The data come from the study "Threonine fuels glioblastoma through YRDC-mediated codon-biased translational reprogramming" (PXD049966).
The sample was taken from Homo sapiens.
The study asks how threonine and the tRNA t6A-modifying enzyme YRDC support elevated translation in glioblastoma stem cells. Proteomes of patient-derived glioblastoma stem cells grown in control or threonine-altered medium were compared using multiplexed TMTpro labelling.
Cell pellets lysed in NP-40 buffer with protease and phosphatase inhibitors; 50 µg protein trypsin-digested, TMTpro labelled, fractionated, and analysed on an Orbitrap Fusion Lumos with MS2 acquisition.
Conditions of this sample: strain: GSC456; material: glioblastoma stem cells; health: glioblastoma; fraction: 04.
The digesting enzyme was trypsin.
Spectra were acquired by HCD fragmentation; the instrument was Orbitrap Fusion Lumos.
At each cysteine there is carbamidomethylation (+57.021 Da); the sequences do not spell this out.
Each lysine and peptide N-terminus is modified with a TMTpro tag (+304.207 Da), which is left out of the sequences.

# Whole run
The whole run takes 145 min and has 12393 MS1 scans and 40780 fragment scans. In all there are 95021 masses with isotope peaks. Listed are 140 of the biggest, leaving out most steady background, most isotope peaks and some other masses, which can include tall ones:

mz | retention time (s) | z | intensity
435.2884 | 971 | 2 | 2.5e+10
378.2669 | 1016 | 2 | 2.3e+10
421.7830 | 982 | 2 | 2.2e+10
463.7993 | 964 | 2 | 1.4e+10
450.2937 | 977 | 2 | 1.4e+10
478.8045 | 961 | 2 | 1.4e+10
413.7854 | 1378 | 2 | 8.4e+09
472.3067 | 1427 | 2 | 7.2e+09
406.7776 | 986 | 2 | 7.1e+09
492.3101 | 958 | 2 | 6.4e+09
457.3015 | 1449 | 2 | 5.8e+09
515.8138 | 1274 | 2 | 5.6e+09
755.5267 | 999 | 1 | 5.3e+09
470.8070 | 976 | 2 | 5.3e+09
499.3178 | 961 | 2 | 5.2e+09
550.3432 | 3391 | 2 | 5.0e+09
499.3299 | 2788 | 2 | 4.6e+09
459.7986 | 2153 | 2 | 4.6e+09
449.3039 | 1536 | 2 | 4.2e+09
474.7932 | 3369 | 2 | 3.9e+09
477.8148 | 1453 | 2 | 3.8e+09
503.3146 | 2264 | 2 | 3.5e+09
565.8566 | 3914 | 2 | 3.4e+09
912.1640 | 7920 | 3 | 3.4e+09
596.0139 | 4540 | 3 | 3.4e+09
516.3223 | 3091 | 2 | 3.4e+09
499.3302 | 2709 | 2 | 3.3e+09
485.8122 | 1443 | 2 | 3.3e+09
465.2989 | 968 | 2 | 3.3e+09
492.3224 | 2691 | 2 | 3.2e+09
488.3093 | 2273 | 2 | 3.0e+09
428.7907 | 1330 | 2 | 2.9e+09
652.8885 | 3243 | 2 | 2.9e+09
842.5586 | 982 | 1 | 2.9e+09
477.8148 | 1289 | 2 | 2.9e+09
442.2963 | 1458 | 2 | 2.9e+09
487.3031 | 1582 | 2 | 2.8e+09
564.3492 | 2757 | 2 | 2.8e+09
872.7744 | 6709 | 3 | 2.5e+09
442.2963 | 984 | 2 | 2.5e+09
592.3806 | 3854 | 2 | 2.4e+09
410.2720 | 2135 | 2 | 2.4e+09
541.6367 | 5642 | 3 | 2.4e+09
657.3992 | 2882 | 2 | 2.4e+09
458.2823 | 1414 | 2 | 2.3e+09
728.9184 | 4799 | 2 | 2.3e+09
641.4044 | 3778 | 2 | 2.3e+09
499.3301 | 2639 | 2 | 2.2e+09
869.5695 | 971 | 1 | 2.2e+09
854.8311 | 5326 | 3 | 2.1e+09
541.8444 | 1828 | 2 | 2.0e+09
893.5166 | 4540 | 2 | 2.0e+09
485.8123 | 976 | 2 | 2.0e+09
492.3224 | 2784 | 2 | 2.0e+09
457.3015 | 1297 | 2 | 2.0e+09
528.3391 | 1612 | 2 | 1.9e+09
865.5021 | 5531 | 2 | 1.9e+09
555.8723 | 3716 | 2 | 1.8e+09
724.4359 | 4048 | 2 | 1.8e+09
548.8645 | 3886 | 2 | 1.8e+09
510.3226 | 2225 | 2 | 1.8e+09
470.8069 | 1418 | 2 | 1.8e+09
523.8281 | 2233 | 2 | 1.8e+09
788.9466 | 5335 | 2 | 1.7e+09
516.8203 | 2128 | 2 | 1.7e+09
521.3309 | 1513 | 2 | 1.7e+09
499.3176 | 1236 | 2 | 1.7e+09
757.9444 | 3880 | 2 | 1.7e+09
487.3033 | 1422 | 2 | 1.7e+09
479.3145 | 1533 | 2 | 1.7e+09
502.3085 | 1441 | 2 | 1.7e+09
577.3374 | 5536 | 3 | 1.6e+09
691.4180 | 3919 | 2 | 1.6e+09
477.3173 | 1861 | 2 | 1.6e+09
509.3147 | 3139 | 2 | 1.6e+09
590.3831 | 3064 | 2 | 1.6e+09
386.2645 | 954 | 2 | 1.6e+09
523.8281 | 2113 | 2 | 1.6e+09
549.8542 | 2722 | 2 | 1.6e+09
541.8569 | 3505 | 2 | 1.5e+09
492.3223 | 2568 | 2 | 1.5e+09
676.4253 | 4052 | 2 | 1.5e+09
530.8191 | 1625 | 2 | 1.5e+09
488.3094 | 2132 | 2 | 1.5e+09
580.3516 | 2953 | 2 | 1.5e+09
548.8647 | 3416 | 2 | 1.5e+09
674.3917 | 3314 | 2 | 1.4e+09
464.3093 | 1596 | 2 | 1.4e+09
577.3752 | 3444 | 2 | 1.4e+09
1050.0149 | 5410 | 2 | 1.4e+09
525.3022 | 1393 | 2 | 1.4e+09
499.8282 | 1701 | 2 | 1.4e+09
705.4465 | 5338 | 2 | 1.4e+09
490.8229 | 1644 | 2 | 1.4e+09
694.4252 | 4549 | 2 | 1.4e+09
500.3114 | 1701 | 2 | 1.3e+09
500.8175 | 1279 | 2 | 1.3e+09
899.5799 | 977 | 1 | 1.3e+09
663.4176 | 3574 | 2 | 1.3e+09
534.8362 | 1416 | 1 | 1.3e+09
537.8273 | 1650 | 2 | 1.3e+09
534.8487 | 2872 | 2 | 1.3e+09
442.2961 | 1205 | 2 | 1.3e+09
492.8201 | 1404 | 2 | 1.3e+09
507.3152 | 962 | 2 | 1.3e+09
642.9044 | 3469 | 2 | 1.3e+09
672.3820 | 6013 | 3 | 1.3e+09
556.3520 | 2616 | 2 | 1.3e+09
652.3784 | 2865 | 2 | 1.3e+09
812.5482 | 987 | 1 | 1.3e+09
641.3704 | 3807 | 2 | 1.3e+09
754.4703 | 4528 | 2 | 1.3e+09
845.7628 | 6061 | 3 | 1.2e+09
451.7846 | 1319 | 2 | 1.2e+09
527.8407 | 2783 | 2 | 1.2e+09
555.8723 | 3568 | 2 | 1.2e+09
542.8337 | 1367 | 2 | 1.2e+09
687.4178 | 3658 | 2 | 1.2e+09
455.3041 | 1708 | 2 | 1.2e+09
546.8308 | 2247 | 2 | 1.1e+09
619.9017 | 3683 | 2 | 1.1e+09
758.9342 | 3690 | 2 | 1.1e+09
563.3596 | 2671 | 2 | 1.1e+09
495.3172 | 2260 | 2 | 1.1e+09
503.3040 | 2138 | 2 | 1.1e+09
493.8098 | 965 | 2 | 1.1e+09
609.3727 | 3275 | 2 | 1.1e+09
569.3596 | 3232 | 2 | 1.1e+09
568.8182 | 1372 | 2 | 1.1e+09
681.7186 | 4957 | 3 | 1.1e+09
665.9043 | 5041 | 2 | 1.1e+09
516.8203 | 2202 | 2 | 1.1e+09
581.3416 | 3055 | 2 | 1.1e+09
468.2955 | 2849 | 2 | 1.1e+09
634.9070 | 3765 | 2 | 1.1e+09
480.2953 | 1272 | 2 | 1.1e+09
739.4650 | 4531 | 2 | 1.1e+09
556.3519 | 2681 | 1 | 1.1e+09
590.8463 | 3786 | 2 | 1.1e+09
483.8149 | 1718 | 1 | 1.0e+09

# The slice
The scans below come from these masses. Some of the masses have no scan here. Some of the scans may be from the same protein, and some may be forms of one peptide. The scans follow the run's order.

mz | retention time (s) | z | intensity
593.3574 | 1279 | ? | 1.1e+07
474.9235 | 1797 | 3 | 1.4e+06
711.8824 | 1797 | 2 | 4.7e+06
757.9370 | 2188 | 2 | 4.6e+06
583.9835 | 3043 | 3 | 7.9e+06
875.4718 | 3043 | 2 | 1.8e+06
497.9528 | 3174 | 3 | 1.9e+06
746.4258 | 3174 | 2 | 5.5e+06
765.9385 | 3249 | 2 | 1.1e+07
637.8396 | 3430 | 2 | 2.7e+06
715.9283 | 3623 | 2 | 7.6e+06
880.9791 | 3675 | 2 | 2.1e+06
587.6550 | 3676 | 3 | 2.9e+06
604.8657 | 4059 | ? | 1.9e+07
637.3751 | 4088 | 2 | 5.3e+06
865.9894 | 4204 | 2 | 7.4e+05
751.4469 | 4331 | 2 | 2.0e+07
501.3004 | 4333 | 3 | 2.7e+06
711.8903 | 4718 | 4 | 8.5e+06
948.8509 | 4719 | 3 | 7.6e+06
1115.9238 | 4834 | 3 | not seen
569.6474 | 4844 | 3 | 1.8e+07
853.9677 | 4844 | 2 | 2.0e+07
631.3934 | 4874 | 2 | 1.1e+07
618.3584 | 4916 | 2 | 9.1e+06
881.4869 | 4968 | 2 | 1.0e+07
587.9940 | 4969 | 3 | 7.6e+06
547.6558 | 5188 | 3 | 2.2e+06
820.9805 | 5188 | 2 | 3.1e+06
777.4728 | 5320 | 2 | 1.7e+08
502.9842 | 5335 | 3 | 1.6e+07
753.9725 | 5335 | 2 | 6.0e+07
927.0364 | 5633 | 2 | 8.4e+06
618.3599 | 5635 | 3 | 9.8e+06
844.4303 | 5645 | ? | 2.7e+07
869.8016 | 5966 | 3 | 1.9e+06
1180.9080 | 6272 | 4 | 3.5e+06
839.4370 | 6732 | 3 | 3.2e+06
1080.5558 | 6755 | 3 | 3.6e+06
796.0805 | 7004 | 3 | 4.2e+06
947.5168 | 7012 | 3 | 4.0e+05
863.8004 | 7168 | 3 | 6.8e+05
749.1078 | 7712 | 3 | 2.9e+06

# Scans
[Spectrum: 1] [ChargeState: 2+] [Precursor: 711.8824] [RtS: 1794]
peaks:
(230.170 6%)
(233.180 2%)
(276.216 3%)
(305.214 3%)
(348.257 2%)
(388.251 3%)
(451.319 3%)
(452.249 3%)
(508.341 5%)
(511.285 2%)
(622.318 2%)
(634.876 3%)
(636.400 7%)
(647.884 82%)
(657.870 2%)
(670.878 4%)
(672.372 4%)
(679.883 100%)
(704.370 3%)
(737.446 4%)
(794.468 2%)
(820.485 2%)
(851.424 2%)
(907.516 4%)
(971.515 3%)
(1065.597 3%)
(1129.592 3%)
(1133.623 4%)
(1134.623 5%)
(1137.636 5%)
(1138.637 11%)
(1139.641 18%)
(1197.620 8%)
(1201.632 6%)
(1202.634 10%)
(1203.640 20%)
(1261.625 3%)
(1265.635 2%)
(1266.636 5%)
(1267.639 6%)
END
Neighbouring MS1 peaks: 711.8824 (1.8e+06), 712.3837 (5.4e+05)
Top hit: M[+15.9949]SM[+15.9949]TGAGK (confidence 0.90)
Source protein: Histone-lysine N-methyltransferase EHMT2 (EHMT2, Q96KQ7)
Peak assignments: 305.214 cleaved tag | 451.319 y1 | 452.249 b1 | 508.341 y2 | 511.285 a2 | 622.318 b3-CH4SO | 636.400 y4 | 679.883 parent-CH4SO^2 | 737.446 y5 | 820.485 y6-CH4SO | 851.424 b6-CH4SO | 907.516 y7-CH4SO | 971.515 y7

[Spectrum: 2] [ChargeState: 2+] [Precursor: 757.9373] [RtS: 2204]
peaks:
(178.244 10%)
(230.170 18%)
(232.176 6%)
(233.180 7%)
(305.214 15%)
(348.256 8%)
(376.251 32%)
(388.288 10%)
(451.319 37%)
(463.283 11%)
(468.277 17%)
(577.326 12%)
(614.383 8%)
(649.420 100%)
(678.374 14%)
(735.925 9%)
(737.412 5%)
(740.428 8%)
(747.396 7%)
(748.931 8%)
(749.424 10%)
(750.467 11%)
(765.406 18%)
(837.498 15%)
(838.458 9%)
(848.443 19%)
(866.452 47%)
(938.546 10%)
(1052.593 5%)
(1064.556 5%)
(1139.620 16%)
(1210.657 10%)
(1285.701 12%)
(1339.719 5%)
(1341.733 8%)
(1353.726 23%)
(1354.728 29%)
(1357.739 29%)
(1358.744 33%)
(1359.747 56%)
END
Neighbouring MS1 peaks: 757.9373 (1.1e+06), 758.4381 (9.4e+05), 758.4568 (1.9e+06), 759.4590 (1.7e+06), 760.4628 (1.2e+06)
Top hit: ASNTSTPTK (confidence 0.99)
Source protein: Cyclin-dependent kinase 13 (CDK13, Q14004)
Peak assignments: 305.214 cleaved tag | 348.256 a1 | 376.251 b1 | 451.319 y1 | 463.283 b2 | 577.326 b3 | 649.420 y3 | 678.374 b4 | 737.412 a5 | 747.396 b5-H2O | 748.931 parent-H2O^2 | 749.424 parent-NH3^2 | 750.467 y4 | 765.406 b5 | 837.498 y5 | 838.458 a6 | 848.443 b6-H2O | 866.452 b6 | 938.546 y6 | 1052.593 y7 | 1064.556 b8 | 1139.620 y8

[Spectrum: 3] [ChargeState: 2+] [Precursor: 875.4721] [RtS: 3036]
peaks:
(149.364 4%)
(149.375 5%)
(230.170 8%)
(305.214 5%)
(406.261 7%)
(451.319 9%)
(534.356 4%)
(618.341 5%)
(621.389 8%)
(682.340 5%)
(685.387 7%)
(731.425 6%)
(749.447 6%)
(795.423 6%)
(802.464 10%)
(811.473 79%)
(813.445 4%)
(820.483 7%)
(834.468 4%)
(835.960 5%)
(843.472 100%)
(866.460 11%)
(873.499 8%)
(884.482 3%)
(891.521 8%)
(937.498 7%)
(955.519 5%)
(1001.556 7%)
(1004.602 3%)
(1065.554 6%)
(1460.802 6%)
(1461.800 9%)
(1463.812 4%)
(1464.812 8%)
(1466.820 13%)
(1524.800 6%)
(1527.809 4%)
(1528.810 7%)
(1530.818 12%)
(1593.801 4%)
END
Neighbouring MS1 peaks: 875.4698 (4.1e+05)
Top hit: TM[+15.9949]ELAAQSM[+15.9949]K (confidence 0.99)
Source protein: Charged multivesicular body protein 4a (CHMP4A, Q9BY43)
Peak assignments: 305.214 cleaved tag | 406.261 b1 | 451.319 y1 | 534.356 y2-CH4SO | 618.341 b3-CH4SO | 621.389 y3-CH4SO | 682.340 b3 | 685.387 y3 | 731.425 b4-CH4SO | 749.447 y4-CH4SO | 795.423 b4 | 802.464 b5-CH4SO | 813.445 y4 | 820.483 y5-CH4SO | 843.472 parent-CH4SO^2 | 866.460 b5 | 873.499 b6-CH4SO | 884.482 y5 | 891.521 y6-CH4SO | 937.498 b6 | 955.519 y6 | 1001.556 b7-CH4SO | 1004.602 y7-CH4SO | 1065.554 b7

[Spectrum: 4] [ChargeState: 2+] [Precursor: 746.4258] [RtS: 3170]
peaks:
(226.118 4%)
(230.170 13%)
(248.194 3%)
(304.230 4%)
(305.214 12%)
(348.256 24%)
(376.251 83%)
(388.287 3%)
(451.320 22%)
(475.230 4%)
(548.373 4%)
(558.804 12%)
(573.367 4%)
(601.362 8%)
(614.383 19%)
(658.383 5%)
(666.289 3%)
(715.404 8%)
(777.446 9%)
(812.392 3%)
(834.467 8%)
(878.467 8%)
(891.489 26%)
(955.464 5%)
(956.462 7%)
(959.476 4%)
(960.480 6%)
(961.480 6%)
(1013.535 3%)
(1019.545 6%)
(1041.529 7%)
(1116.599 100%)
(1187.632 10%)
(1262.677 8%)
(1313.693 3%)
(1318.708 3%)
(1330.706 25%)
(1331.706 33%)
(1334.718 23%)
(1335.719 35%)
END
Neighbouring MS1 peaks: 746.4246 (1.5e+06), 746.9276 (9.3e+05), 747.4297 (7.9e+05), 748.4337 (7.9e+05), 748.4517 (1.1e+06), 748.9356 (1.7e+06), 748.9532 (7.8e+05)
Top hit: APQGGYYK (confidence 0.99)
Source protein: Sushi repeat-containing protein SRPX (SRPX, P78539)
Peak assignments: 226.118 int(PQ) | 305.214 cleaved tag | 348.256 a1 | 376.251 b1 | 451.320 y1 | 558.804 y7^2 | 573.367 a3 | 601.362 b3 | 614.383 y2 | 658.383 b4 | 666.289 int(PQGGYY) | 715.404 b5 | 777.446 y3 | 834.467 y4 | 878.467 b6 | 891.489 y5 | 1013.535 a7 | 1019.545 y6 | 1041.529 b7 | 1116.599 y7

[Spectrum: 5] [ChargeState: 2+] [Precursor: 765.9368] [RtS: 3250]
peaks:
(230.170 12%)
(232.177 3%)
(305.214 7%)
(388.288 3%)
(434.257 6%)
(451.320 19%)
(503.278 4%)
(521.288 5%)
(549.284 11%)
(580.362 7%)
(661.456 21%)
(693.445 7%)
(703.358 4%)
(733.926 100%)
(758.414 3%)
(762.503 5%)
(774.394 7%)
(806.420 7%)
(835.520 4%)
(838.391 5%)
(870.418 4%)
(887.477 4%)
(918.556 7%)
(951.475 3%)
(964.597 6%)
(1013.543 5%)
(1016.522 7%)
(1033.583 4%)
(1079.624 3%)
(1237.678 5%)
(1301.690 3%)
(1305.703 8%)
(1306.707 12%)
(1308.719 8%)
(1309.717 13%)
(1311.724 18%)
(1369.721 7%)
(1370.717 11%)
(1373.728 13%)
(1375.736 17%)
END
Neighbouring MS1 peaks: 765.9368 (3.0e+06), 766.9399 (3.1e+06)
Top hit: M[+15.9949]DTTTPLK (confidence 0.90)
Source protein: Negative elongation factor A (NELFA, Q9H3P2)
Peak assignments: 305.214 cleaved tag | 451.320 y1 | 503.278 b2-CH4SO | 661.456 y3 | 762.503 y4 | 806.420 b5-CH4SO | 870.418 b5 | 964.597 y6 | 1079.624 y7
Likely co-fragmented peptide: EDM[+15.9949]AALEK/2 at m/z 765.92, with 549.284 b2 | 580.362 y2 | 693.445 y3 | 835.520 y5 | 838.391 b5 | 951.475 b6

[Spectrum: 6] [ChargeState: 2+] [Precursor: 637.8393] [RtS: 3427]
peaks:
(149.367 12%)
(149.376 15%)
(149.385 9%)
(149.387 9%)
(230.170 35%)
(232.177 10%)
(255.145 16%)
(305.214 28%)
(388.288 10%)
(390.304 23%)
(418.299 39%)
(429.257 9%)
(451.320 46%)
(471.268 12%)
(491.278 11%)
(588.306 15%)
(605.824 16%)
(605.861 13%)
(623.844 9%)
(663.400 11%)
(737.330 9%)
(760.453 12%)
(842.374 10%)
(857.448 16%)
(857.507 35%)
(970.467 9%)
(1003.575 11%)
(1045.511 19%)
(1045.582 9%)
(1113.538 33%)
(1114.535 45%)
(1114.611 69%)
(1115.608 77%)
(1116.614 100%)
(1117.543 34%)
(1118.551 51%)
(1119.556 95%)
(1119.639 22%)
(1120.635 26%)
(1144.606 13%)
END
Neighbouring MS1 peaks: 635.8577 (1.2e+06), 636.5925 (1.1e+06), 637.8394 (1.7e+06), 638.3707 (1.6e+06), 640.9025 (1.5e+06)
Top hit: no reliable match

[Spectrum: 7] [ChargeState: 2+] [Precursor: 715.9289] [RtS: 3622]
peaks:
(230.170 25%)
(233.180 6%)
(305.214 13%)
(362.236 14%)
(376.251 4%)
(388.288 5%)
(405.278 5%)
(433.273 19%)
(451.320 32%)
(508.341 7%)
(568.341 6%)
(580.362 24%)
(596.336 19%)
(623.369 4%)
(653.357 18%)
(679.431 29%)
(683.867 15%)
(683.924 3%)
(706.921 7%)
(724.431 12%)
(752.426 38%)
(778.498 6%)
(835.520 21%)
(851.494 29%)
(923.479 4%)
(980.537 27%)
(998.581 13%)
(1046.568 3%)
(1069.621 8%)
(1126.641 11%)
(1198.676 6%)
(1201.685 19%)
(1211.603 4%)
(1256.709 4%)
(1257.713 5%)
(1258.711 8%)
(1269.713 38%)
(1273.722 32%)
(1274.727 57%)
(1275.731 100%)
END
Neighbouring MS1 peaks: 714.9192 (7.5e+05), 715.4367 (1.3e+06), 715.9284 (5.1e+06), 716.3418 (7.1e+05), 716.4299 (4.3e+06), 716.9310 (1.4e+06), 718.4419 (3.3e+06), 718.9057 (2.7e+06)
Top hit: GAYGVVEK (confidence 0.99)
Source protein: Dual specificity mitogen-activated protein kinase kinase 6 (MAP2K6, P52564) (or a close relative)
Peak assignments: 305.214 cleaved tag | 362.236 b1 | 405.278 a2 | 433.273 b2 | 451.320 y1 | 568.341 a3 | 580.362 y2 | 596.336 b3 | 653.357 b4 | 679.431 y3 | 706.921 parent-H2O^2 | 724.431 a5 | 752.426 b5 | 778.498 y4 | 835.520 y5 | 851.494 b6 | 980.537 b7 | 998.581 y6 | 1069.621 y7

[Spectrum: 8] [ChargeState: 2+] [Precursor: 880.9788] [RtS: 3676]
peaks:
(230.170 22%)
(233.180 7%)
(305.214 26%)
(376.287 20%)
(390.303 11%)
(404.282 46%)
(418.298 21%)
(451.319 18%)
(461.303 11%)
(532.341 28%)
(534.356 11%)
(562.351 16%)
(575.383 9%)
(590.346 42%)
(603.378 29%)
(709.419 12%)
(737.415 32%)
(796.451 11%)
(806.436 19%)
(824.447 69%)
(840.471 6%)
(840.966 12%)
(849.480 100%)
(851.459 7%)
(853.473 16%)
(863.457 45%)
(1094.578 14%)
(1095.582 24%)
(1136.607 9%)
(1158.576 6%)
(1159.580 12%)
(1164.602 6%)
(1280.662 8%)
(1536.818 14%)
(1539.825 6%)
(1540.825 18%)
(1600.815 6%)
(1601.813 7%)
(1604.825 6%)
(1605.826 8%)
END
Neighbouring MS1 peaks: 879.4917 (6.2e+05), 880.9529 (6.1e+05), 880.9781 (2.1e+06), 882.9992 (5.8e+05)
Top hit: LNAPENGYM[+15.9949]K (confidence 0.90)
Source protein: Sushi repeat-containing protein SRPX (SRPX, P78539)
Peak assignments: 305.214 cleaved tag | 390.303 a1 | 418.298 b1 | 451.319 y1 | 532.341 b2 | 534.356 y2-CH4SO | 575.383 a3 | 603.378 b3 | 1094.578 y7-CH4SO | 1158.576 y7

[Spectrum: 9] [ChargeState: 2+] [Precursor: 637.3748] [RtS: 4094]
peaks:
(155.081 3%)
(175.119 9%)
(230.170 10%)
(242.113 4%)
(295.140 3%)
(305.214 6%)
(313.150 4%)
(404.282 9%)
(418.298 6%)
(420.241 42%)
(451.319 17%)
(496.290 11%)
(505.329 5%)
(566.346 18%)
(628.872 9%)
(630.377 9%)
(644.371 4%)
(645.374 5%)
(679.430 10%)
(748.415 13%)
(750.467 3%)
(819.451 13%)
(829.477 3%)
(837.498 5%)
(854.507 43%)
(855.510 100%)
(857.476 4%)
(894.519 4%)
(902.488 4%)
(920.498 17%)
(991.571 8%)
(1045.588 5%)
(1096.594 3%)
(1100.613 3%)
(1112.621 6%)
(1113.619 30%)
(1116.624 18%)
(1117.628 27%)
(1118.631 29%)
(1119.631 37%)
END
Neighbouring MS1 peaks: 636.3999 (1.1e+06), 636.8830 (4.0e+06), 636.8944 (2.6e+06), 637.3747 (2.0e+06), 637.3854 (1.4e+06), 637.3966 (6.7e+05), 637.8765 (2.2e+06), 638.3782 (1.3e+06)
Top hit: DPLPTIASR (confidence 0.90)
Source protein: Large ribosomal subunit protein mL37 (MRPL37, Q9BZE1)
Peak assignments: 175.119 y1 | 305.214 cleaved tag | 420.241 b1 | 630.377 b3 | 644.371 y6 | 854.507 y8

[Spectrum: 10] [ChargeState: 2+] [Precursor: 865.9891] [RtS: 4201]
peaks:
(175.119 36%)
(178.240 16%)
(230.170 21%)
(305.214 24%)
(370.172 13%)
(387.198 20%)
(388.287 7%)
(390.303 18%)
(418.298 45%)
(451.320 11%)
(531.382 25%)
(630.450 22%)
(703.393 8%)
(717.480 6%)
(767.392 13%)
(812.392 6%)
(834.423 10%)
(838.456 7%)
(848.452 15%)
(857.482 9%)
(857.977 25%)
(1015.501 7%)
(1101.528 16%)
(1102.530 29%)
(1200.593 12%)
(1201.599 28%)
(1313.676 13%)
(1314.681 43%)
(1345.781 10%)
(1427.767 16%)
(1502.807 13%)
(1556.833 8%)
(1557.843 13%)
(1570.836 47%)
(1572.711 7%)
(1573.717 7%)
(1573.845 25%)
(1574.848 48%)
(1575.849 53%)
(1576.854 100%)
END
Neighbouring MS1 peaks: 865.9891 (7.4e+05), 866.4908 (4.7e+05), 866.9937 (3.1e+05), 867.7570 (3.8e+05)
Top hit: LLVSNANQTVPDR (confidence 0.99)
Source protein: E3 ubiquitin-protein ligase RNF146 (RNF146, Q9NTX7)
Peak assignments: 175.119 y1 | 305.214 cleaved tag | 370.172 y3-NH3 | 387.198 y3 | 390.303 a1 | 418.298 b1 | 531.382 b2 | 630.450 b3 | 717.480 b4 | 812.392 y7-NH3 | 857.482 parent-NH3^2 | 1101.528 y10 | 1200.593 y11 | 1313.676 y12

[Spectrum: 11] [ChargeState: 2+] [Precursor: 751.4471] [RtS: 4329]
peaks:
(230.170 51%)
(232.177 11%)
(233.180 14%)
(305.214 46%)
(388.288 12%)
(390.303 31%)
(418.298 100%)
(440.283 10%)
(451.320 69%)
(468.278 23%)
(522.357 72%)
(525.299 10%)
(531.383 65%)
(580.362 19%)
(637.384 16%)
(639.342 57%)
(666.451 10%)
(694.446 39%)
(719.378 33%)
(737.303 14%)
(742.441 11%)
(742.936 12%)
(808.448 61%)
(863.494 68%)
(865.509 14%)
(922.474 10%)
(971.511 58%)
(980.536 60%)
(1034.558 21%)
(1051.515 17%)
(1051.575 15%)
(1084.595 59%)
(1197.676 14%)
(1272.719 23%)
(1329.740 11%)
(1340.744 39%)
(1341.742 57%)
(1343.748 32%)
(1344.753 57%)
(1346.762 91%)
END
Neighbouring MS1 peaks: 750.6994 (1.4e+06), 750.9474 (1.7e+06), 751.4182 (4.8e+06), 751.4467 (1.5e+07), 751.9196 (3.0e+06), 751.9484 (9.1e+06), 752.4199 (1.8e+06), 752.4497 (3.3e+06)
Top hit: LLYGNDAK (confidence 0.99)
Source protein: Large ribosomal subunit protein mL37 (MRPL37, Q9BZE1)
Peak assignments: 305.214 cleaved tag | 390.303 a1 | 418.298 b1 | 451.320 y1 | 522.357 y2 | 531.383 b2 | 637.384 y3 | 666.451 a3 | 694.446 b3 | 742.441 parent-H2O^2 | 742.936 parent-NH3^2 | 808.448 y5 | 865.509 b5 | 971.511 y6 | 980.536 b6 | 1051.575 b7 | 1084.595 y7
Likely co-fragmented peptide: YGNPWEK/2 at m/z 751.42, with 525.299 b2 | 580.362 y2 | 639.342 b3 | 863.494 y4 | 922.474 b5 | 1034.558 y6 | 1051.515 b6

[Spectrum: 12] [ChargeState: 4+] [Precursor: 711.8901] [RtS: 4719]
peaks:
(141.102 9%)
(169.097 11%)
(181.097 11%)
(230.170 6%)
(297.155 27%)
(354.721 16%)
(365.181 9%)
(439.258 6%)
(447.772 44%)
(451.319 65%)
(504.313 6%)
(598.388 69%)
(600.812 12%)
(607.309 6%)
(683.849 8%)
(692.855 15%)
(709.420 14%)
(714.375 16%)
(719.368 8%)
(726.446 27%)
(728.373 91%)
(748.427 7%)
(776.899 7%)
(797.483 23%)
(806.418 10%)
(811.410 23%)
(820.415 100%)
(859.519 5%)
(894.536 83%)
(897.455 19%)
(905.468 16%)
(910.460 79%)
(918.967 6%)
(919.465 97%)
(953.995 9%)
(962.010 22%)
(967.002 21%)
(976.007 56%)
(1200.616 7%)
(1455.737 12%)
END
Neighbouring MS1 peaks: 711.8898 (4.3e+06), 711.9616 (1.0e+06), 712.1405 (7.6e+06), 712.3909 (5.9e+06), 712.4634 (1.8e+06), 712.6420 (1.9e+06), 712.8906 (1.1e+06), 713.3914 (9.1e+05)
Top hit: EASRPPEEPSAPSPTLPAQFK (confidence 0.99)
Source protein: Negative elongation factor A (NELFA, Q9H3P2)
Peak assignments: 141.102 int(AP-CO) | 169.097 int(AP) | 297.155 int(PAQ) | 439.258 y5-NH3^2 | 447.772 y5^2 | 451.319 y1 | 504.313 y6^2 | 598.388 y2 | 600.812 b8^2 | 683.849 b10-H2O^2 | 692.855 b10^2 | 709.420 y3-NH3 | 719.368 b11-H2O^2 | 726.446 y3 | 728.373 b11^2 | 748.427 b4 | 776.899 b12^2 | 797.483 y4 | 811.410 b13-H2O^2 | 820.415 b13^2 | 894.536 y5 | 910.460 b15-H2O^2 | 919.465 b15^2 | 967.002 b16-H2O^2 | 976.007 b16^2 | 1200.616 b8 | 1455.737 b11

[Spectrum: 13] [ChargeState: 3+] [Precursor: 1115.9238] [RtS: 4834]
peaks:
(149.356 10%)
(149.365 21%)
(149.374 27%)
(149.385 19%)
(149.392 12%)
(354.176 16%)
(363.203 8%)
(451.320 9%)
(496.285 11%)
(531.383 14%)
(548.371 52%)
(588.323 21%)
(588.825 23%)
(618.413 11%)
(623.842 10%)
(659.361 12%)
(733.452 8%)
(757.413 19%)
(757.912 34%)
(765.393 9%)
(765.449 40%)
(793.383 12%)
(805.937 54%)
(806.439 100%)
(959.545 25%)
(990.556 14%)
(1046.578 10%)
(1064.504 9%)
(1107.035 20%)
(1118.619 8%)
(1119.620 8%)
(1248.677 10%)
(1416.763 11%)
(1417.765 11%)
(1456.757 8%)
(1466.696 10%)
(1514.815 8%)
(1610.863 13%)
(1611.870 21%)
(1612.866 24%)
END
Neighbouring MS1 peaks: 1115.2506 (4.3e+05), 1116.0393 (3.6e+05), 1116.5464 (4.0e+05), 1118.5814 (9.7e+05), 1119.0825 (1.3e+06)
Top hit: LLSM[+15.9949]PGAQGAAAAGSEPPPATTSPEGQPK as its M+3 isotope (confidence 0.99)
Source protein: Histone-lysine N-methyltransferase EHMT2 (EHMT2, Q96KQ7)
Peak assignments: 354.176 int(PGAQ) | 363.203 int(PPPA) | 451.320 y1 | 531.383 b2 | 548.371 y2 | 618.413 b3 | 733.452 y4 | 757.413 y12^2 | 757.912 y12^2+i | 765.449 b4 | 805.937 y13^2 | 806.439 y13^2+i | 959.545 y6 | 990.556 b7 | 1046.578 y7 | 1118.619 b8 | 1119.620 b8+i | 1248.677 y9 | 1416.763 y11 | 1417.765 y11+i | 1610.863 y13 | 1611.870 y13+i | 1612.866 y13+2i

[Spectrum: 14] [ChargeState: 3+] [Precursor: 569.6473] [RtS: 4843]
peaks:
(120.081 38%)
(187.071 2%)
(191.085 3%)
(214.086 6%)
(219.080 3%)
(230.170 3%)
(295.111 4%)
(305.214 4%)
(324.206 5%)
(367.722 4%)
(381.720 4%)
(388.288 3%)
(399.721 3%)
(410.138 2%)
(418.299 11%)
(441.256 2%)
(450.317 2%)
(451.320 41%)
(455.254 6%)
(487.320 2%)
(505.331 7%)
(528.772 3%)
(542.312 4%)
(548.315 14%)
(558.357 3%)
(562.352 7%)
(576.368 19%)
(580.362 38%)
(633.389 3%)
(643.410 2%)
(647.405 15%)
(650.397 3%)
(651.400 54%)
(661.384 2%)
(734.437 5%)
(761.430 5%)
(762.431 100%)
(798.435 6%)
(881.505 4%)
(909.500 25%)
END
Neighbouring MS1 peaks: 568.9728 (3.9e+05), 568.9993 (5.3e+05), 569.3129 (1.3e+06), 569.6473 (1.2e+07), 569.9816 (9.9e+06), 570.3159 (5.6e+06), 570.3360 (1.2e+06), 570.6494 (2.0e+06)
Top hit: ISQEFESMK (confidence 0.99)
Source protein: GRIP and coiled-coil domain-containing protein 2 (GCC2, Q8IWJ2)
Peak assignments: 120.081 imm(F) | 191.085 int(SM-CO) | 219.080 int(SM) | 305.214 cleaved tag | 399.721 y4^2 | 418.299 b1 | 451.320 y1 | 487.320 b2-H2O | 505.331 b2 | 528.772 y6-H2O^2 | 633.389 b3 | 734.437 a4 | 762.431 b4 | 798.435 y4 | 881.505 a5 | 909.500 b5

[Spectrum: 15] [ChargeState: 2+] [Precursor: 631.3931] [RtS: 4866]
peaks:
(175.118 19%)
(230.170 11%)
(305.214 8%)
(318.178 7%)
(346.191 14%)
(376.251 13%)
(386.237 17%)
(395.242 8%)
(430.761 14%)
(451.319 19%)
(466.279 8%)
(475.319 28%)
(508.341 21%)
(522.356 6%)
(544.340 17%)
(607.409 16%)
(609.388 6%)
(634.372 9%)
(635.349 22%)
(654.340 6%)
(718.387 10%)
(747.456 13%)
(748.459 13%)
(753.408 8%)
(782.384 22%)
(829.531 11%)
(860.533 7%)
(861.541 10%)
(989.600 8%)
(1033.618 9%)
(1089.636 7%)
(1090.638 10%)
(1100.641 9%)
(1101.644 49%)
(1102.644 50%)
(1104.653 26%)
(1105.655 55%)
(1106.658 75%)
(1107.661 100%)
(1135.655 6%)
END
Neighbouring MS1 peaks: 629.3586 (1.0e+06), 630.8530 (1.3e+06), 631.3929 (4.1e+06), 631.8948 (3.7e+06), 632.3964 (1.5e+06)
Top hit: ESLLLQVR (confidence 0.90)
Source protein: Large ribosomal subunit protein mL37 (MRPL37, Q9BZE1)
Peak assignments: 175.118 y1 | 305.214 cleaved tag | 634.372 b3 | 747.456 b4 | 860.533 b5

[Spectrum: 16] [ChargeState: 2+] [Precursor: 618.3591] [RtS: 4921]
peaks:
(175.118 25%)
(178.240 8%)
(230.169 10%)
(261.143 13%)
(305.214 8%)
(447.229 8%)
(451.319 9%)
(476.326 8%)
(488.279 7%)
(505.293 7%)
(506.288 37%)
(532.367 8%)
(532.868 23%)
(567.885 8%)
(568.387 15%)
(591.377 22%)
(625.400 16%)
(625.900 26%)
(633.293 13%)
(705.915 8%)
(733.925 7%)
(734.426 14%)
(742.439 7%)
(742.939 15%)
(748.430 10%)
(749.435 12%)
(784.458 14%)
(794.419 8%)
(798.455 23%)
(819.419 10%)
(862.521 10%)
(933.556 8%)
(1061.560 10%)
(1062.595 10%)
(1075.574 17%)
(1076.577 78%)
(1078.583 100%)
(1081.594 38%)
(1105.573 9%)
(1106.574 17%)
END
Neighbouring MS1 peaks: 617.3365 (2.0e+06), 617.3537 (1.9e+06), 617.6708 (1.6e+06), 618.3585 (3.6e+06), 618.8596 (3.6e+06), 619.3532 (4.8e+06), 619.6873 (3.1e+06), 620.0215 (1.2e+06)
Top hit: unknown

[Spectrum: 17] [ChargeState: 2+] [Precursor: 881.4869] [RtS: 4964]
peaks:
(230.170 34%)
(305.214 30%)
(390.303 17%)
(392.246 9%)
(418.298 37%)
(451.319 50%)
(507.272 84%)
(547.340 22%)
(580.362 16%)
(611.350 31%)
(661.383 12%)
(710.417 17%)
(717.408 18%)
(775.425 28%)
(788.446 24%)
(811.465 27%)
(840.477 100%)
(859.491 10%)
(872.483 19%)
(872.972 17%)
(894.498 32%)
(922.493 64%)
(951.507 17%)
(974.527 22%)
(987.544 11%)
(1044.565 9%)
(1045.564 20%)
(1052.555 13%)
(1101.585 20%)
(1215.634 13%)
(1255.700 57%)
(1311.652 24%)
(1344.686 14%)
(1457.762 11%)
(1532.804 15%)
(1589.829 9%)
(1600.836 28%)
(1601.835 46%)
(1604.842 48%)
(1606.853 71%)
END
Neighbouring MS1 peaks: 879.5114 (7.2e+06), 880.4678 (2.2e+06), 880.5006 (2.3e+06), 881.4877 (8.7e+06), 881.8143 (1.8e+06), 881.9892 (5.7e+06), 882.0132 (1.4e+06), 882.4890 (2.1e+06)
Top hit: SDPLAYTVCK (confidence 0.99)
Source protein: Histone-lysine N-methyltransferase SMYD3 (SMYD3, Q9H7B4)
Peak assignments: 305.214 cleaved tag | 392.246 b1 | 451.319 y1 | 507.272 b2 | 611.350 y2 | 710.417 y3 | 717.408 b4 | 788.446 b5 | 811.465 y4 | 872.483 parent-H2O^2 | 872.972 parent-NH3^2 | 951.507 b6 | 974.527 y5 | 1045.564 y6 | 1052.555 b7 | 1255.700 y8 | 1311.652 b9
Likely co-fragmented peptide: LENGGFPYEK/2 at m/z 881.49, with 547.340 b2 | 580.362 y2 | 661.383 b3 | 775.425 b5 | 840.477 y4 | 922.493 b6 | 987.544 y5 | 1044.565 y6 | 1101.585 y7 | 1215.634 y8

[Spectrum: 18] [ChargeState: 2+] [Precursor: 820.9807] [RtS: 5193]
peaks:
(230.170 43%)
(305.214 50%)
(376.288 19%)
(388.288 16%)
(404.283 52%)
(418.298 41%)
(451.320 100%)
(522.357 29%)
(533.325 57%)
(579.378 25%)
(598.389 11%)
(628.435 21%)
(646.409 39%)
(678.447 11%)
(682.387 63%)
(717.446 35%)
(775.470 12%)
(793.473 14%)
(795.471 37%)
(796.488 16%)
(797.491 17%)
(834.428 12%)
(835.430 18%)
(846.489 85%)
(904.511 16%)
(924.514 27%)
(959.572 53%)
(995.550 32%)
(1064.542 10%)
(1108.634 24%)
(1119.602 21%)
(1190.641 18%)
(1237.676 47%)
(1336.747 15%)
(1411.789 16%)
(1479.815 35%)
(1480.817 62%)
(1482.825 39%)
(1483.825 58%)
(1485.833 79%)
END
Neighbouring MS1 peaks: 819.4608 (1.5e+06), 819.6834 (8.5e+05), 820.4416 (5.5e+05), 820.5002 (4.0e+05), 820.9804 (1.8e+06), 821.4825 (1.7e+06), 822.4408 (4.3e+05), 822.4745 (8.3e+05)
Top hit: VELAEICAK (confidence 0.99)
Source protein: N-acetylgalactosamine kinase (GALK2, Q01415)
Peak assignments: 305.214 cleaved tag | 376.288 a1 | 404.283 b1 | 451.320 y1 | 522.357 y2 | 533.325 b2 | 646.409 b3 | 682.387 y3 | 717.446 b4 | 795.471 y4 | 846.489 b5 | 924.514 y5 | 959.572 b6 | 995.550 y6 | 1108.634 y7 | 1119.602 b7 | 1190.641 b8 | 1237.676 y8
Likely co-fragmented peptide: LPLM[+15.9949]ECVQM[+15.9949]TQDVQK/3 at m/z 820.76, with 579.378 y2 | 628.435 b3 | 678.447 y3 | 775.470 b4 | 793.473 y4 | 904.511 b5 | 1064.542 b6

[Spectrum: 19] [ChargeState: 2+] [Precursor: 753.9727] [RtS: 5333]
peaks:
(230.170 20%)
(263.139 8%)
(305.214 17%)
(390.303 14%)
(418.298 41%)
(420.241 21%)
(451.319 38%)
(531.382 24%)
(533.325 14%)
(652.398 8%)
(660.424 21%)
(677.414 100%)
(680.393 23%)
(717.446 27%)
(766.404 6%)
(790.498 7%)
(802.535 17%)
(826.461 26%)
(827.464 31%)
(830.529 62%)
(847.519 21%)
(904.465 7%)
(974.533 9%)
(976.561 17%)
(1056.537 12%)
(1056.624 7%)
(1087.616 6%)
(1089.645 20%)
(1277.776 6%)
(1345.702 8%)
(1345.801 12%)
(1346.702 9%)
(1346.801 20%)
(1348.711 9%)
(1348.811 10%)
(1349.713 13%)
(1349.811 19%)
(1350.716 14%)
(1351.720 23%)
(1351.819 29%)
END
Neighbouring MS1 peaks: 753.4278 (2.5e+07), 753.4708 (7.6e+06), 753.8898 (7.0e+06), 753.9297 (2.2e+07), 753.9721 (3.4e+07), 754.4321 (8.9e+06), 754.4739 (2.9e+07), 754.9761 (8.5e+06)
Top hit: LIEGLPEK (confidence 0.99)
Source protein: Large ribosomal subunit protein mL37 (MRPL37, Q9BZE1)
Peak assignments: 305.214 cleaved tag | 390.303 a1 | 418.298 b1 | 451.319 y1 | 531.382 b2 | 660.424 b3 | 677.414 y3 | 717.446 b4 | 790.498 y4 | 802.535 a5 | 830.529 b5 | 847.519 y5 | 976.561 y6 | 1056.624 b7 | 1089.645 y7

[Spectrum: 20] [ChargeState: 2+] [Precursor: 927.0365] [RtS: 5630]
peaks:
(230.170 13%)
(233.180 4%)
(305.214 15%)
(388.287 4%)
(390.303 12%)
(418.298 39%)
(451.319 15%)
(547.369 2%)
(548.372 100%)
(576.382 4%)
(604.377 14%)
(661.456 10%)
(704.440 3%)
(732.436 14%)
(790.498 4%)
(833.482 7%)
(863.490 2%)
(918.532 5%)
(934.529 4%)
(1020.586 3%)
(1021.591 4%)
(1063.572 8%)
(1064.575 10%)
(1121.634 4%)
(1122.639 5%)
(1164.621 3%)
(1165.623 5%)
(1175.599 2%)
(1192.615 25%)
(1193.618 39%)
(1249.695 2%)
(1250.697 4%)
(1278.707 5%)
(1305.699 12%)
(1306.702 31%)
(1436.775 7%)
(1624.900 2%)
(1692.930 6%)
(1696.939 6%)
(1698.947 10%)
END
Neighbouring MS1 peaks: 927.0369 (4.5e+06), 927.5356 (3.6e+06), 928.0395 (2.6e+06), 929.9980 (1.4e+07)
Top hit: LWQTTEEIPK (confidence 0.99)
Source protein: Large ribosomal subunit protein mL37 (MRPL37, Q9BZE1)
Peak assignments: 305.214 cleaved tag | 390.303 a1 | 418.298 b1 | 451.319 y1 | 548.372 y2 | 576.382 a2 | 604.377 b2 | 661.456 y3 | 704.440 a3 | 732.436 b3 | 790.498 y4 | 833.482 b4 | 934.529 b5 | 1020.586 y6 | 1021.591 y6+i | 1063.572 b6 | 1064.575 b6+i | 1121.634 y7 | 1122.639 y7+i | 1164.621 a7 | 1175.599 b7-NH3 | 1192.615 b7 | 1249.695 y8 | 1250.697 y8+i | 1305.699 b8

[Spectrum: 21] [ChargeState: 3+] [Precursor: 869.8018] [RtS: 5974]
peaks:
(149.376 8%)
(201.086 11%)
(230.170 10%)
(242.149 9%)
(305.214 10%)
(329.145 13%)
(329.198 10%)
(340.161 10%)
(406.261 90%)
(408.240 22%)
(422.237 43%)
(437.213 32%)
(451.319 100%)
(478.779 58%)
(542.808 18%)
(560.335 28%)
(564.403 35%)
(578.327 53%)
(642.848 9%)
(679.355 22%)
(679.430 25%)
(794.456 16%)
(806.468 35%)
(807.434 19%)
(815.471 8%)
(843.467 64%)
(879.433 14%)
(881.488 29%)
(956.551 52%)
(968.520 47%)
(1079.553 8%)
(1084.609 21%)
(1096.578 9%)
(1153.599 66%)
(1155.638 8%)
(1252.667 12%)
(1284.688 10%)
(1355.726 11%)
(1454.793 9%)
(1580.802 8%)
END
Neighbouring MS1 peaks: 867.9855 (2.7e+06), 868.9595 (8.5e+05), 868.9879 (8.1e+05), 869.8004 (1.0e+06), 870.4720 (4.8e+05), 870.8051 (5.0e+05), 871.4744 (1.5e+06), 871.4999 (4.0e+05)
Top hit: TPGPWLQAEAVGQSSDDIK (confidence 0.99)
Source protein: WAS/WASL-interacting protein family member 3 (WIPF3, A6NGB9)
Peak assignments: 201.086 int(AE) | 242.149 int(LQ) | 305.214 cleaved tag | 329.145 int(QAE) | 406.261 b1 | 451.319 y1 | 560.335 b3 | 564.403 y2 | 679.355 int(PGPWLQ) | 679.430 y3 | 794.456 y4 | 815.471 a5 | 843.467 b5 | 881.488 y5 | 956.551 b6 | 968.520 y6 | 1079.553 y7-NH3 | 1084.609 b7 | 1096.578 y7 | 1153.599 y8 | 1155.638 b8 | 1252.667 y9 | 1284.688 b9 | 1355.726 b10 | 1454.793 b11

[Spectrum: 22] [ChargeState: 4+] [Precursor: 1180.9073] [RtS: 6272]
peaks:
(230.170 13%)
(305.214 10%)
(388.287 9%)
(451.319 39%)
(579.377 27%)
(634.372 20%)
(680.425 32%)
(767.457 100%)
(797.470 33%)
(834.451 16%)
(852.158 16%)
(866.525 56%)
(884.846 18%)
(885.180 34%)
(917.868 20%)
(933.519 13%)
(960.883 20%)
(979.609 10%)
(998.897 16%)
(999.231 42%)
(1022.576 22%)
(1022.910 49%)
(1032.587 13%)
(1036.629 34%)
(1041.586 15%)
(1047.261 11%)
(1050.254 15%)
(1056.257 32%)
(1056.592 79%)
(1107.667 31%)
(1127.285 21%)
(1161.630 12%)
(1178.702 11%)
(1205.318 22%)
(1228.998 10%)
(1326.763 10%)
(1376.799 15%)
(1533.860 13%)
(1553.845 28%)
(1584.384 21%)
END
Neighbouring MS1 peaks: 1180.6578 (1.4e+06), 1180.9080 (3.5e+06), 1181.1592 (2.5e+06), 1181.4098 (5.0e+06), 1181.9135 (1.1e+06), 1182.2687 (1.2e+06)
Top hit: TLDAEVVEKPAKEETVVENATPDYAAGLVSTQK as its M+1 isotope (confidence 0.75); TLDAEVVEKPAKEETVVEN[+0.9840]ATPDYAAGLVSTQK (confidence 0.20)
The 1 Da shift has two readings: isotope or deamidation.
Source protein: Negative elongation factor A (NELFA, Q9H3P2)
Peak assignments for the first candidate: 305.214 cleaved tag | 451.319 y1 | 579.377 y2 | 634.372 b3 | 680.425 y3 | 767.457 y4 | 797.470 b9^2 | 834.451 b5 | 866.525 y5 | 884.846 b16^3 | 885.180 b16^3+i | 917.868 b17^3 | 933.519 b6 | 960.883 b18^3 | 979.609 y6 | 998.897 b19^3 | 999.231 b19^3+i | 1022.576 b20^3 | 1022.910 b20^3+i | 1032.587 b7 | 1036.629 y7 | 1056.257 b21^3 | 1056.592 b21^3+i | 1107.667 y8 | 1161.630 b8 | 1178.702 y9 | 1326.763 b16^2 | 1553.845 y12

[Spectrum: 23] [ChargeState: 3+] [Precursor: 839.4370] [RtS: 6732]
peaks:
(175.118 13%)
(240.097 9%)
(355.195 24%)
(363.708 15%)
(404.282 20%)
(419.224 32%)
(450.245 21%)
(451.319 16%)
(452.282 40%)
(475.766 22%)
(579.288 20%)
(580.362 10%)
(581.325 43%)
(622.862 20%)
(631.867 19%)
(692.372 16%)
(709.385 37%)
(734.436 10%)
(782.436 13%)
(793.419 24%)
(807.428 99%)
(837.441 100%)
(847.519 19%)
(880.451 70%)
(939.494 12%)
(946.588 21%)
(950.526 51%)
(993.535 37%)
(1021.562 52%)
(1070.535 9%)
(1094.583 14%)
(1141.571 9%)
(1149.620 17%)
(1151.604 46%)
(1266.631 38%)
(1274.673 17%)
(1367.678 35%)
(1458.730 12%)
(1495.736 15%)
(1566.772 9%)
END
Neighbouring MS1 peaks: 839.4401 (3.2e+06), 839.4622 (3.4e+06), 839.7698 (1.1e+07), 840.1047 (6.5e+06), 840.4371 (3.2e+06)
Top hit: FEQQLAQTDGTLSTLEFQR (confidence 0.99)
Source protein: Charged multivesicular body protein 4a (CHMP4A, Q9BY43)
Peak assignments: 175.118 y1 | 450.245 y3 | 452.282 b1 | 579.288 y4 | 581.325 b2 | 692.372 y5 | 709.385 b3 | 793.419 y6 | 837.441 b4 | 880.451 y7 | 950.526 b5 | 993.535 y8 | 1021.562 b6 | 1094.583 y9 | 1149.620 b7 | 1151.604 y10 | 1266.631 y11 | 1367.678 y12 | 1495.736 y13 | 1566.772 y14

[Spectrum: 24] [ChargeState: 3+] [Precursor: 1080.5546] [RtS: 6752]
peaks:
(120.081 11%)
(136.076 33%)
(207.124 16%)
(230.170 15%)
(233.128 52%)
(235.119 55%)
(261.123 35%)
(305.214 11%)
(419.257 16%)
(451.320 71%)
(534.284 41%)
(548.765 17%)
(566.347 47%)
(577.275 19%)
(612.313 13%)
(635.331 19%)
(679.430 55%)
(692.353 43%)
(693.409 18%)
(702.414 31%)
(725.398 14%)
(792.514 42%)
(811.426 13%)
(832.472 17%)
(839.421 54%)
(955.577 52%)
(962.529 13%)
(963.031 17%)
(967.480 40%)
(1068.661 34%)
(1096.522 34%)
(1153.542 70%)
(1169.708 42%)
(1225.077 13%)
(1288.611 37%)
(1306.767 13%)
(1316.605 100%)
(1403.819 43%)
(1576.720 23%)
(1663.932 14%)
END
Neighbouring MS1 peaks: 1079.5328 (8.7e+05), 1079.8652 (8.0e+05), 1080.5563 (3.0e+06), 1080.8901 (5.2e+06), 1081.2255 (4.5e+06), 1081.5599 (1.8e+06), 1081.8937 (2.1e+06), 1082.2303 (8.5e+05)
Top hit: NDTGFQEGYPYPYPHTLYLLDK (confidence 0.99)
Source protein: Large ribosomal subunit protein mL37 (MRPL37, Q9BZE1)
Peak assignments: 120.081 imm(F) | 136.076 imm(Y) | 207.124 int(PH-CO) | 233.128 int(YP-CO) | 235.119 int(PH) | 261.123 int(YP) | 305.214 cleaved tag | 419.257 b1 | 451.320 y1 | 534.284 b2 | 566.347 y2 | 612.313 int(PHTLY) | 635.331 b3 | 679.430 y3 | 692.353 b4 | 693.409 y9-H2O^2 | 702.414 y9^2 | 725.398 int(PHTLYL) | 792.514 y4 | 811.426 a5 | 832.472 y11^2 | 839.421 b5 | 955.577 y5 | 962.529 y13^2 | 963.031 y13^2+i | 967.480 b6 | 1068.661 y6 | 1096.522 b7 | 1153.542 b8 | 1169.708 y7 | 1288.611 a9 | 1306.767 y8 | 1316.605 b9 | 1403.819 y9 | 1576.720 b11 | 1663.932 y11

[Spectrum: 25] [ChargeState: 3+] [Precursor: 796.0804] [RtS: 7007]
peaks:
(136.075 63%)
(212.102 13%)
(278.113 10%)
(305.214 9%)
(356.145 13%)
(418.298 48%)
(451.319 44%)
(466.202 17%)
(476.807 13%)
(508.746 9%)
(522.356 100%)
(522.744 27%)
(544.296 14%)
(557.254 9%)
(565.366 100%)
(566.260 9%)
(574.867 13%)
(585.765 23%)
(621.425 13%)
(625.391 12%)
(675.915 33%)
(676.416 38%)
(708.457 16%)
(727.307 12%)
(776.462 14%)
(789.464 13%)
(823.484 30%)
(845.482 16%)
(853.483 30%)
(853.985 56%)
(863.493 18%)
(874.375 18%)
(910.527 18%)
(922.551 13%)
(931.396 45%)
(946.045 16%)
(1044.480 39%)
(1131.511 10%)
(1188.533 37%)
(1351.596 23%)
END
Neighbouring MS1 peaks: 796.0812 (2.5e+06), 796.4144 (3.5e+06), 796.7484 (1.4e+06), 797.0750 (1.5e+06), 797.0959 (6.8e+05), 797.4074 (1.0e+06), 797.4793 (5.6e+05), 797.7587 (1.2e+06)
Top hit: M[+15.9949]CDFGISGYLVDSVAK (confidence 0.99)
Source protein: Dual specificity mitogen-activated protein kinase kinase 6 (MAP2K6, P52564) (or a close relative)
Peak assignments: 136.075 imm(Y) | 305.214 cleaved tag | 451.319 y1 | 522.356 y2 | 621.425 y3 | 708.457 y4 | 727.307 b3 | 823.484 y5 | 874.375 b4 | 922.551 y6 | 931.396 b5 | 1044.480 b6 | 1131.511 b7 | 1188.533 b8 | 1351.596 b9

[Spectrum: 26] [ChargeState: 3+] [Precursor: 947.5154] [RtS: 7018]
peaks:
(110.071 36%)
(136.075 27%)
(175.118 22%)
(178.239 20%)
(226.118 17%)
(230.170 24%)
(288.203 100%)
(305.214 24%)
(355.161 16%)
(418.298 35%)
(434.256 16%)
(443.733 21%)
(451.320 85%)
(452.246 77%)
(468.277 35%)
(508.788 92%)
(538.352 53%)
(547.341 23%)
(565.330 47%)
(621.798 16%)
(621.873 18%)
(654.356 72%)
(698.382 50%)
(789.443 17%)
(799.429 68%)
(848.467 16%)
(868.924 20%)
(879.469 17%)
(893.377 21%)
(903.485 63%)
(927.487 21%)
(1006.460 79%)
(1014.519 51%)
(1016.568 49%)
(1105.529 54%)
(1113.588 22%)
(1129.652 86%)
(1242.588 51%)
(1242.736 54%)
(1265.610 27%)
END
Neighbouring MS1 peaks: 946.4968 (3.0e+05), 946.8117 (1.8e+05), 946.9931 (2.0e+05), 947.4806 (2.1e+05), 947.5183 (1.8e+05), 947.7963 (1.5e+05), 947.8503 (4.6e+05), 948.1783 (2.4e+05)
Top hit: LENQNLLIQVEEVSQTCSK (confidence 0.99)
Source protein: GRIP and coiled-coil domain-containing protein 2 (GCC2, Q8IWJ2)
Peak assignments: 305.214 cleaved tag | 418.298 b1 | 451.320 y1 | 538.352 y2 | 547.341 b2 | 698.382 y3 | 789.443 b4 | 799.429 y4 | 903.485 b5 | 927.487 y5 | 1014.519 y6 | 1016.568 b6 | 1113.588 y7 | 1129.652 b7 | 1242.736 b8

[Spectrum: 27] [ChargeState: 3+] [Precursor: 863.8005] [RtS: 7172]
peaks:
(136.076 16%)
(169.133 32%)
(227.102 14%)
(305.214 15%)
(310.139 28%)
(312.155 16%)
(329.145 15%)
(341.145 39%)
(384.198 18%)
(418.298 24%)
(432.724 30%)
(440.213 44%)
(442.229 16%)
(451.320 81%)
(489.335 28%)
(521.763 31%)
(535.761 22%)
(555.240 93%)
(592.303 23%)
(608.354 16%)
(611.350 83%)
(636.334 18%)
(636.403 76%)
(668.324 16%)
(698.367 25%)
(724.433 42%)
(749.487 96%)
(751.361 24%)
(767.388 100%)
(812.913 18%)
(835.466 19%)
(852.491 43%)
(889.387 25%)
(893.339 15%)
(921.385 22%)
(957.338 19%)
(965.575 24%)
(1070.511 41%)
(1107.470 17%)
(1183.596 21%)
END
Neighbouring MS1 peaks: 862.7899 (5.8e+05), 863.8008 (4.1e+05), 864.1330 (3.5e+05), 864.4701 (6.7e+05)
Top hit: ETYCP[+15.9949]VIVDNLIQLCK (confidence 0.75)
Source protein: Large ribosomal subunit protein mL37 (MRPL37, Q9BZE1), if the peptide is right
Peak assignments: 136.076 imm(Y) | 305.214 cleaved tag | 329.145 int(VDN) | 442.229 int(IVDN) | 451.320 y1 | 611.350 y2 | 698.367 b3 | 724.433 y3 | 835.466 y4-NH3 | 852.491 y4 | 965.575 y5 | 1070.511 b6 | 1183.596 b7

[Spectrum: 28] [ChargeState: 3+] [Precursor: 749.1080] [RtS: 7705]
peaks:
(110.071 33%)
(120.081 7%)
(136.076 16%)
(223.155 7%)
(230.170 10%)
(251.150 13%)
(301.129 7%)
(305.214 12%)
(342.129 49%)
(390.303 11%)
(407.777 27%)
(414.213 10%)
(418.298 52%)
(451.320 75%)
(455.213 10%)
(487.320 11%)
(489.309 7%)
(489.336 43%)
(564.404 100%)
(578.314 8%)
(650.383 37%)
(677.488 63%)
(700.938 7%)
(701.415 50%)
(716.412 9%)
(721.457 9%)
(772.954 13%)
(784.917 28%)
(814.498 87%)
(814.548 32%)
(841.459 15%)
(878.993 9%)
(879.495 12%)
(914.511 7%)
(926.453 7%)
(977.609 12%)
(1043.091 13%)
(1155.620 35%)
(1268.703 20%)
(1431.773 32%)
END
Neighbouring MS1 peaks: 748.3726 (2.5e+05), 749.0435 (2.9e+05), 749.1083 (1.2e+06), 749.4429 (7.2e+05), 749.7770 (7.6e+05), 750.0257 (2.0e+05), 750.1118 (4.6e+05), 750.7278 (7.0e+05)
Top hit: LAPDLPEDLYHLIK (confidence 0.99)
Source protein: Small ribosomal subunit protein uS15 (RPS13, P62277)
Peak assignments: 110.071 imm(H) | 136.076 imm(Y) | 223.155 int(HL-CO) | 251.150 int(HL) | 301.129 int(YH) | 305.214 cleaved tag | 342.129 int(PED) | 390.303 a1 | 407.777 y4^2 | 414.213 int(LYH) | 418.298 b1 | 451.320 y1 | 455.213 int(DLPE) | 489.309 y5^2 | 489.336 b2 | 564.404 y2 | 677.488 y3 | 701.415 b4 | 716.412 y9^2 | 772.954 y10^2 | 784.917 b11^2 | 814.498 b5 | 814.548 y4 | 841.459 b12^2 | 878.993 y12^2 | 879.495 y12^2+i | 914.511 y13^2 | 977.609 y5 | 1155.620 b8 | 1268.703 b9 | 1431.773 b10

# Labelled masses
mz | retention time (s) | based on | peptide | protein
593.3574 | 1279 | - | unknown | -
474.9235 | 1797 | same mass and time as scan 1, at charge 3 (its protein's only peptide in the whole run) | M[+15.9949]SM[+15.9949]TGAGK | EHMT2 (rests on one peptide)
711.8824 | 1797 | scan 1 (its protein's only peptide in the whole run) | M[+15.9949]SM[+15.9949]TGAGK | EHMT2 (rests on one peptide)
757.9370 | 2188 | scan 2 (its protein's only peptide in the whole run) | ASNTSTPTK | CDK13 (rests on one peptide)
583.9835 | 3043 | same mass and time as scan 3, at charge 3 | TM[+15.9949]ELAAQSM[+15.9949]K | CHMP4A
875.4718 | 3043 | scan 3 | TM[+15.9949]ELAAQSM[+15.9949]K | CHMP4A
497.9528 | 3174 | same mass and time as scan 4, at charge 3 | APQGGYYK | SRPX
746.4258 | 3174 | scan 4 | APQGGYYK | SRPX
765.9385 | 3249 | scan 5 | M[+15.9949]DTTTPLK | NELFA
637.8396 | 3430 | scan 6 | unknown | -
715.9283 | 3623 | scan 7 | GAYGVVEK | MAP2K6 (or a close relative)
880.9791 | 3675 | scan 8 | LNAPENGYM[+15.9949]K | SRPX
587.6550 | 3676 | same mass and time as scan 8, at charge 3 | LNAPENGYM[+15.9949]K | SRPX
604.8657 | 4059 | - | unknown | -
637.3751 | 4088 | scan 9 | DPLPTIASR | MRPL37
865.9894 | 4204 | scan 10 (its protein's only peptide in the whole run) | LLVSNANQTVPDR | RNF146 (rests on one peptide)
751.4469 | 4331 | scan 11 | LLYGNDAK | MRPL37
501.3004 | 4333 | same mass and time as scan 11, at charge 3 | LLYGNDAK | MRPL37
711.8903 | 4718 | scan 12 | EASRPPEEPSAPSPTLPAQFK | NELFA
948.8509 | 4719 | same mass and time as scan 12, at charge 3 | EASRPPEEPSAPSPTLPAQFK | NELFA
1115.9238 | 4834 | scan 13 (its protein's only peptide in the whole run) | LLSM[+15.9949]PGAQGAAAAGSEPPPATTSPEGQPK as its M+3 isotope | EHMT2 (rests on one peptide)
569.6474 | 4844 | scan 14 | ISQEFESMK | GCC2
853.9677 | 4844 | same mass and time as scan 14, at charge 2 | ISQEFESMK | GCC2
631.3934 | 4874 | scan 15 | ESLLLQVR | MRPL37
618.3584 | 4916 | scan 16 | unknown | -
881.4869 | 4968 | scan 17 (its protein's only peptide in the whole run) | SDPLAYTVCK | SMYD3 (rests on one peptide)
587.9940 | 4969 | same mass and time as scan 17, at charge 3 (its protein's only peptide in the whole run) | SDPLAYTVCK | SMYD3 (rests on one peptide)
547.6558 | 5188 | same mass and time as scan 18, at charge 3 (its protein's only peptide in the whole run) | VELAEICAK | GALK2 (rests on one peptide)
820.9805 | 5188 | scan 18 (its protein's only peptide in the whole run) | VELAEICAK | GALK2 (rests on one peptide)
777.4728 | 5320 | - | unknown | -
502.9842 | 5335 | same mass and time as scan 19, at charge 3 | LIEGLPEK | MRPL37
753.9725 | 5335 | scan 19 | LIEGLPEK | MRPL37
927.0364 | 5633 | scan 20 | LWQTTEEIPK | MRPL37
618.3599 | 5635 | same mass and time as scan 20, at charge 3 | LWQTTEEIPK | MRPL37
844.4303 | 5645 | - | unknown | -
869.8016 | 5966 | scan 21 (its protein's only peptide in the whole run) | TPGPWLQAEAVGQSSDDIK | WIPF3 (rests on one peptide)
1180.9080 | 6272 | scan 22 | TLDAEVVEKPAKEETVVENATPDYAAGLVSTQK as its M+1 isotope (uncertain) | NELFA
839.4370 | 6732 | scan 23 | FEQQLAQTDGTLSTLEFQR | CHMP4A
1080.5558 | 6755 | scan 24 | NDTGFQEGYPYPYPHTLYLLDK | MRPL37
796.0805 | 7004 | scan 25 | M[+15.9949]CDFGISGYLVDSVAK | MAP2K6 (or a close relative)
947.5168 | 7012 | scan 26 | LENQNLLIQVEEVSQTCSK | GCC2
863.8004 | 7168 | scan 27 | ETYCP[+15.9949]VIVDNLIQLCK (uncertain) | MRPL37, if the peptide is right
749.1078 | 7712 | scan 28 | LAPDLPEDLYHLIK | RPS13

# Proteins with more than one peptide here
- Scans 1 and 13: 2 peptides of Histone-lysine N-methyltransferase EHMT2 (EHMT2, Q96KQ7). These scans cover residues 132-139 and 151-179 of its 1210 residues.
- Scans 3 and 23: 2 peptides of Charged multivesicular body protein 4a (CHMP4A, Q9BY43). These scans cover residues 72-90 and 105-114 of its 222 residues.
- Scans 4 and 8: 2 peptides of Sushi repeat-containing protein SRPX (SRPX, P78539). These scans cover residues 71-78 and 265-274 of its 464 residues.
- Scans 5, 12 and 22: 3 peptides of Negative elongation factor A (NELFA, Q9H3P2). These scans cover residues 208-215, 277-309 and 351-371 of its 528 residues.
- Scans 7 and 25: 2 peptides of Dual specificity mitogen-activated protein kinase kinase 6 (MAP2K6, P52564). These scans cover residues 62-69 and 195-210 of its 334 residues. Each could also come from a close relative.
- Scans 9, 11, 15, 19, 20 and 24: 6 peptides of Large ribosomal subunit protein mL37 (MRPL37, Q9BZE1). These scans cover residues 128-135, 163-172, 216-223, 234-242, 275-296 and 327-334 of its 423 residues. Scan 27 may belong here too.
- Scans 14 and 26: 2 peptides of GRIP and coiled-coil domain-containing protein 2 (GCC2, Q8IWJ2). These scans cover residues 501-509 and 873-891 of its 1684 residues.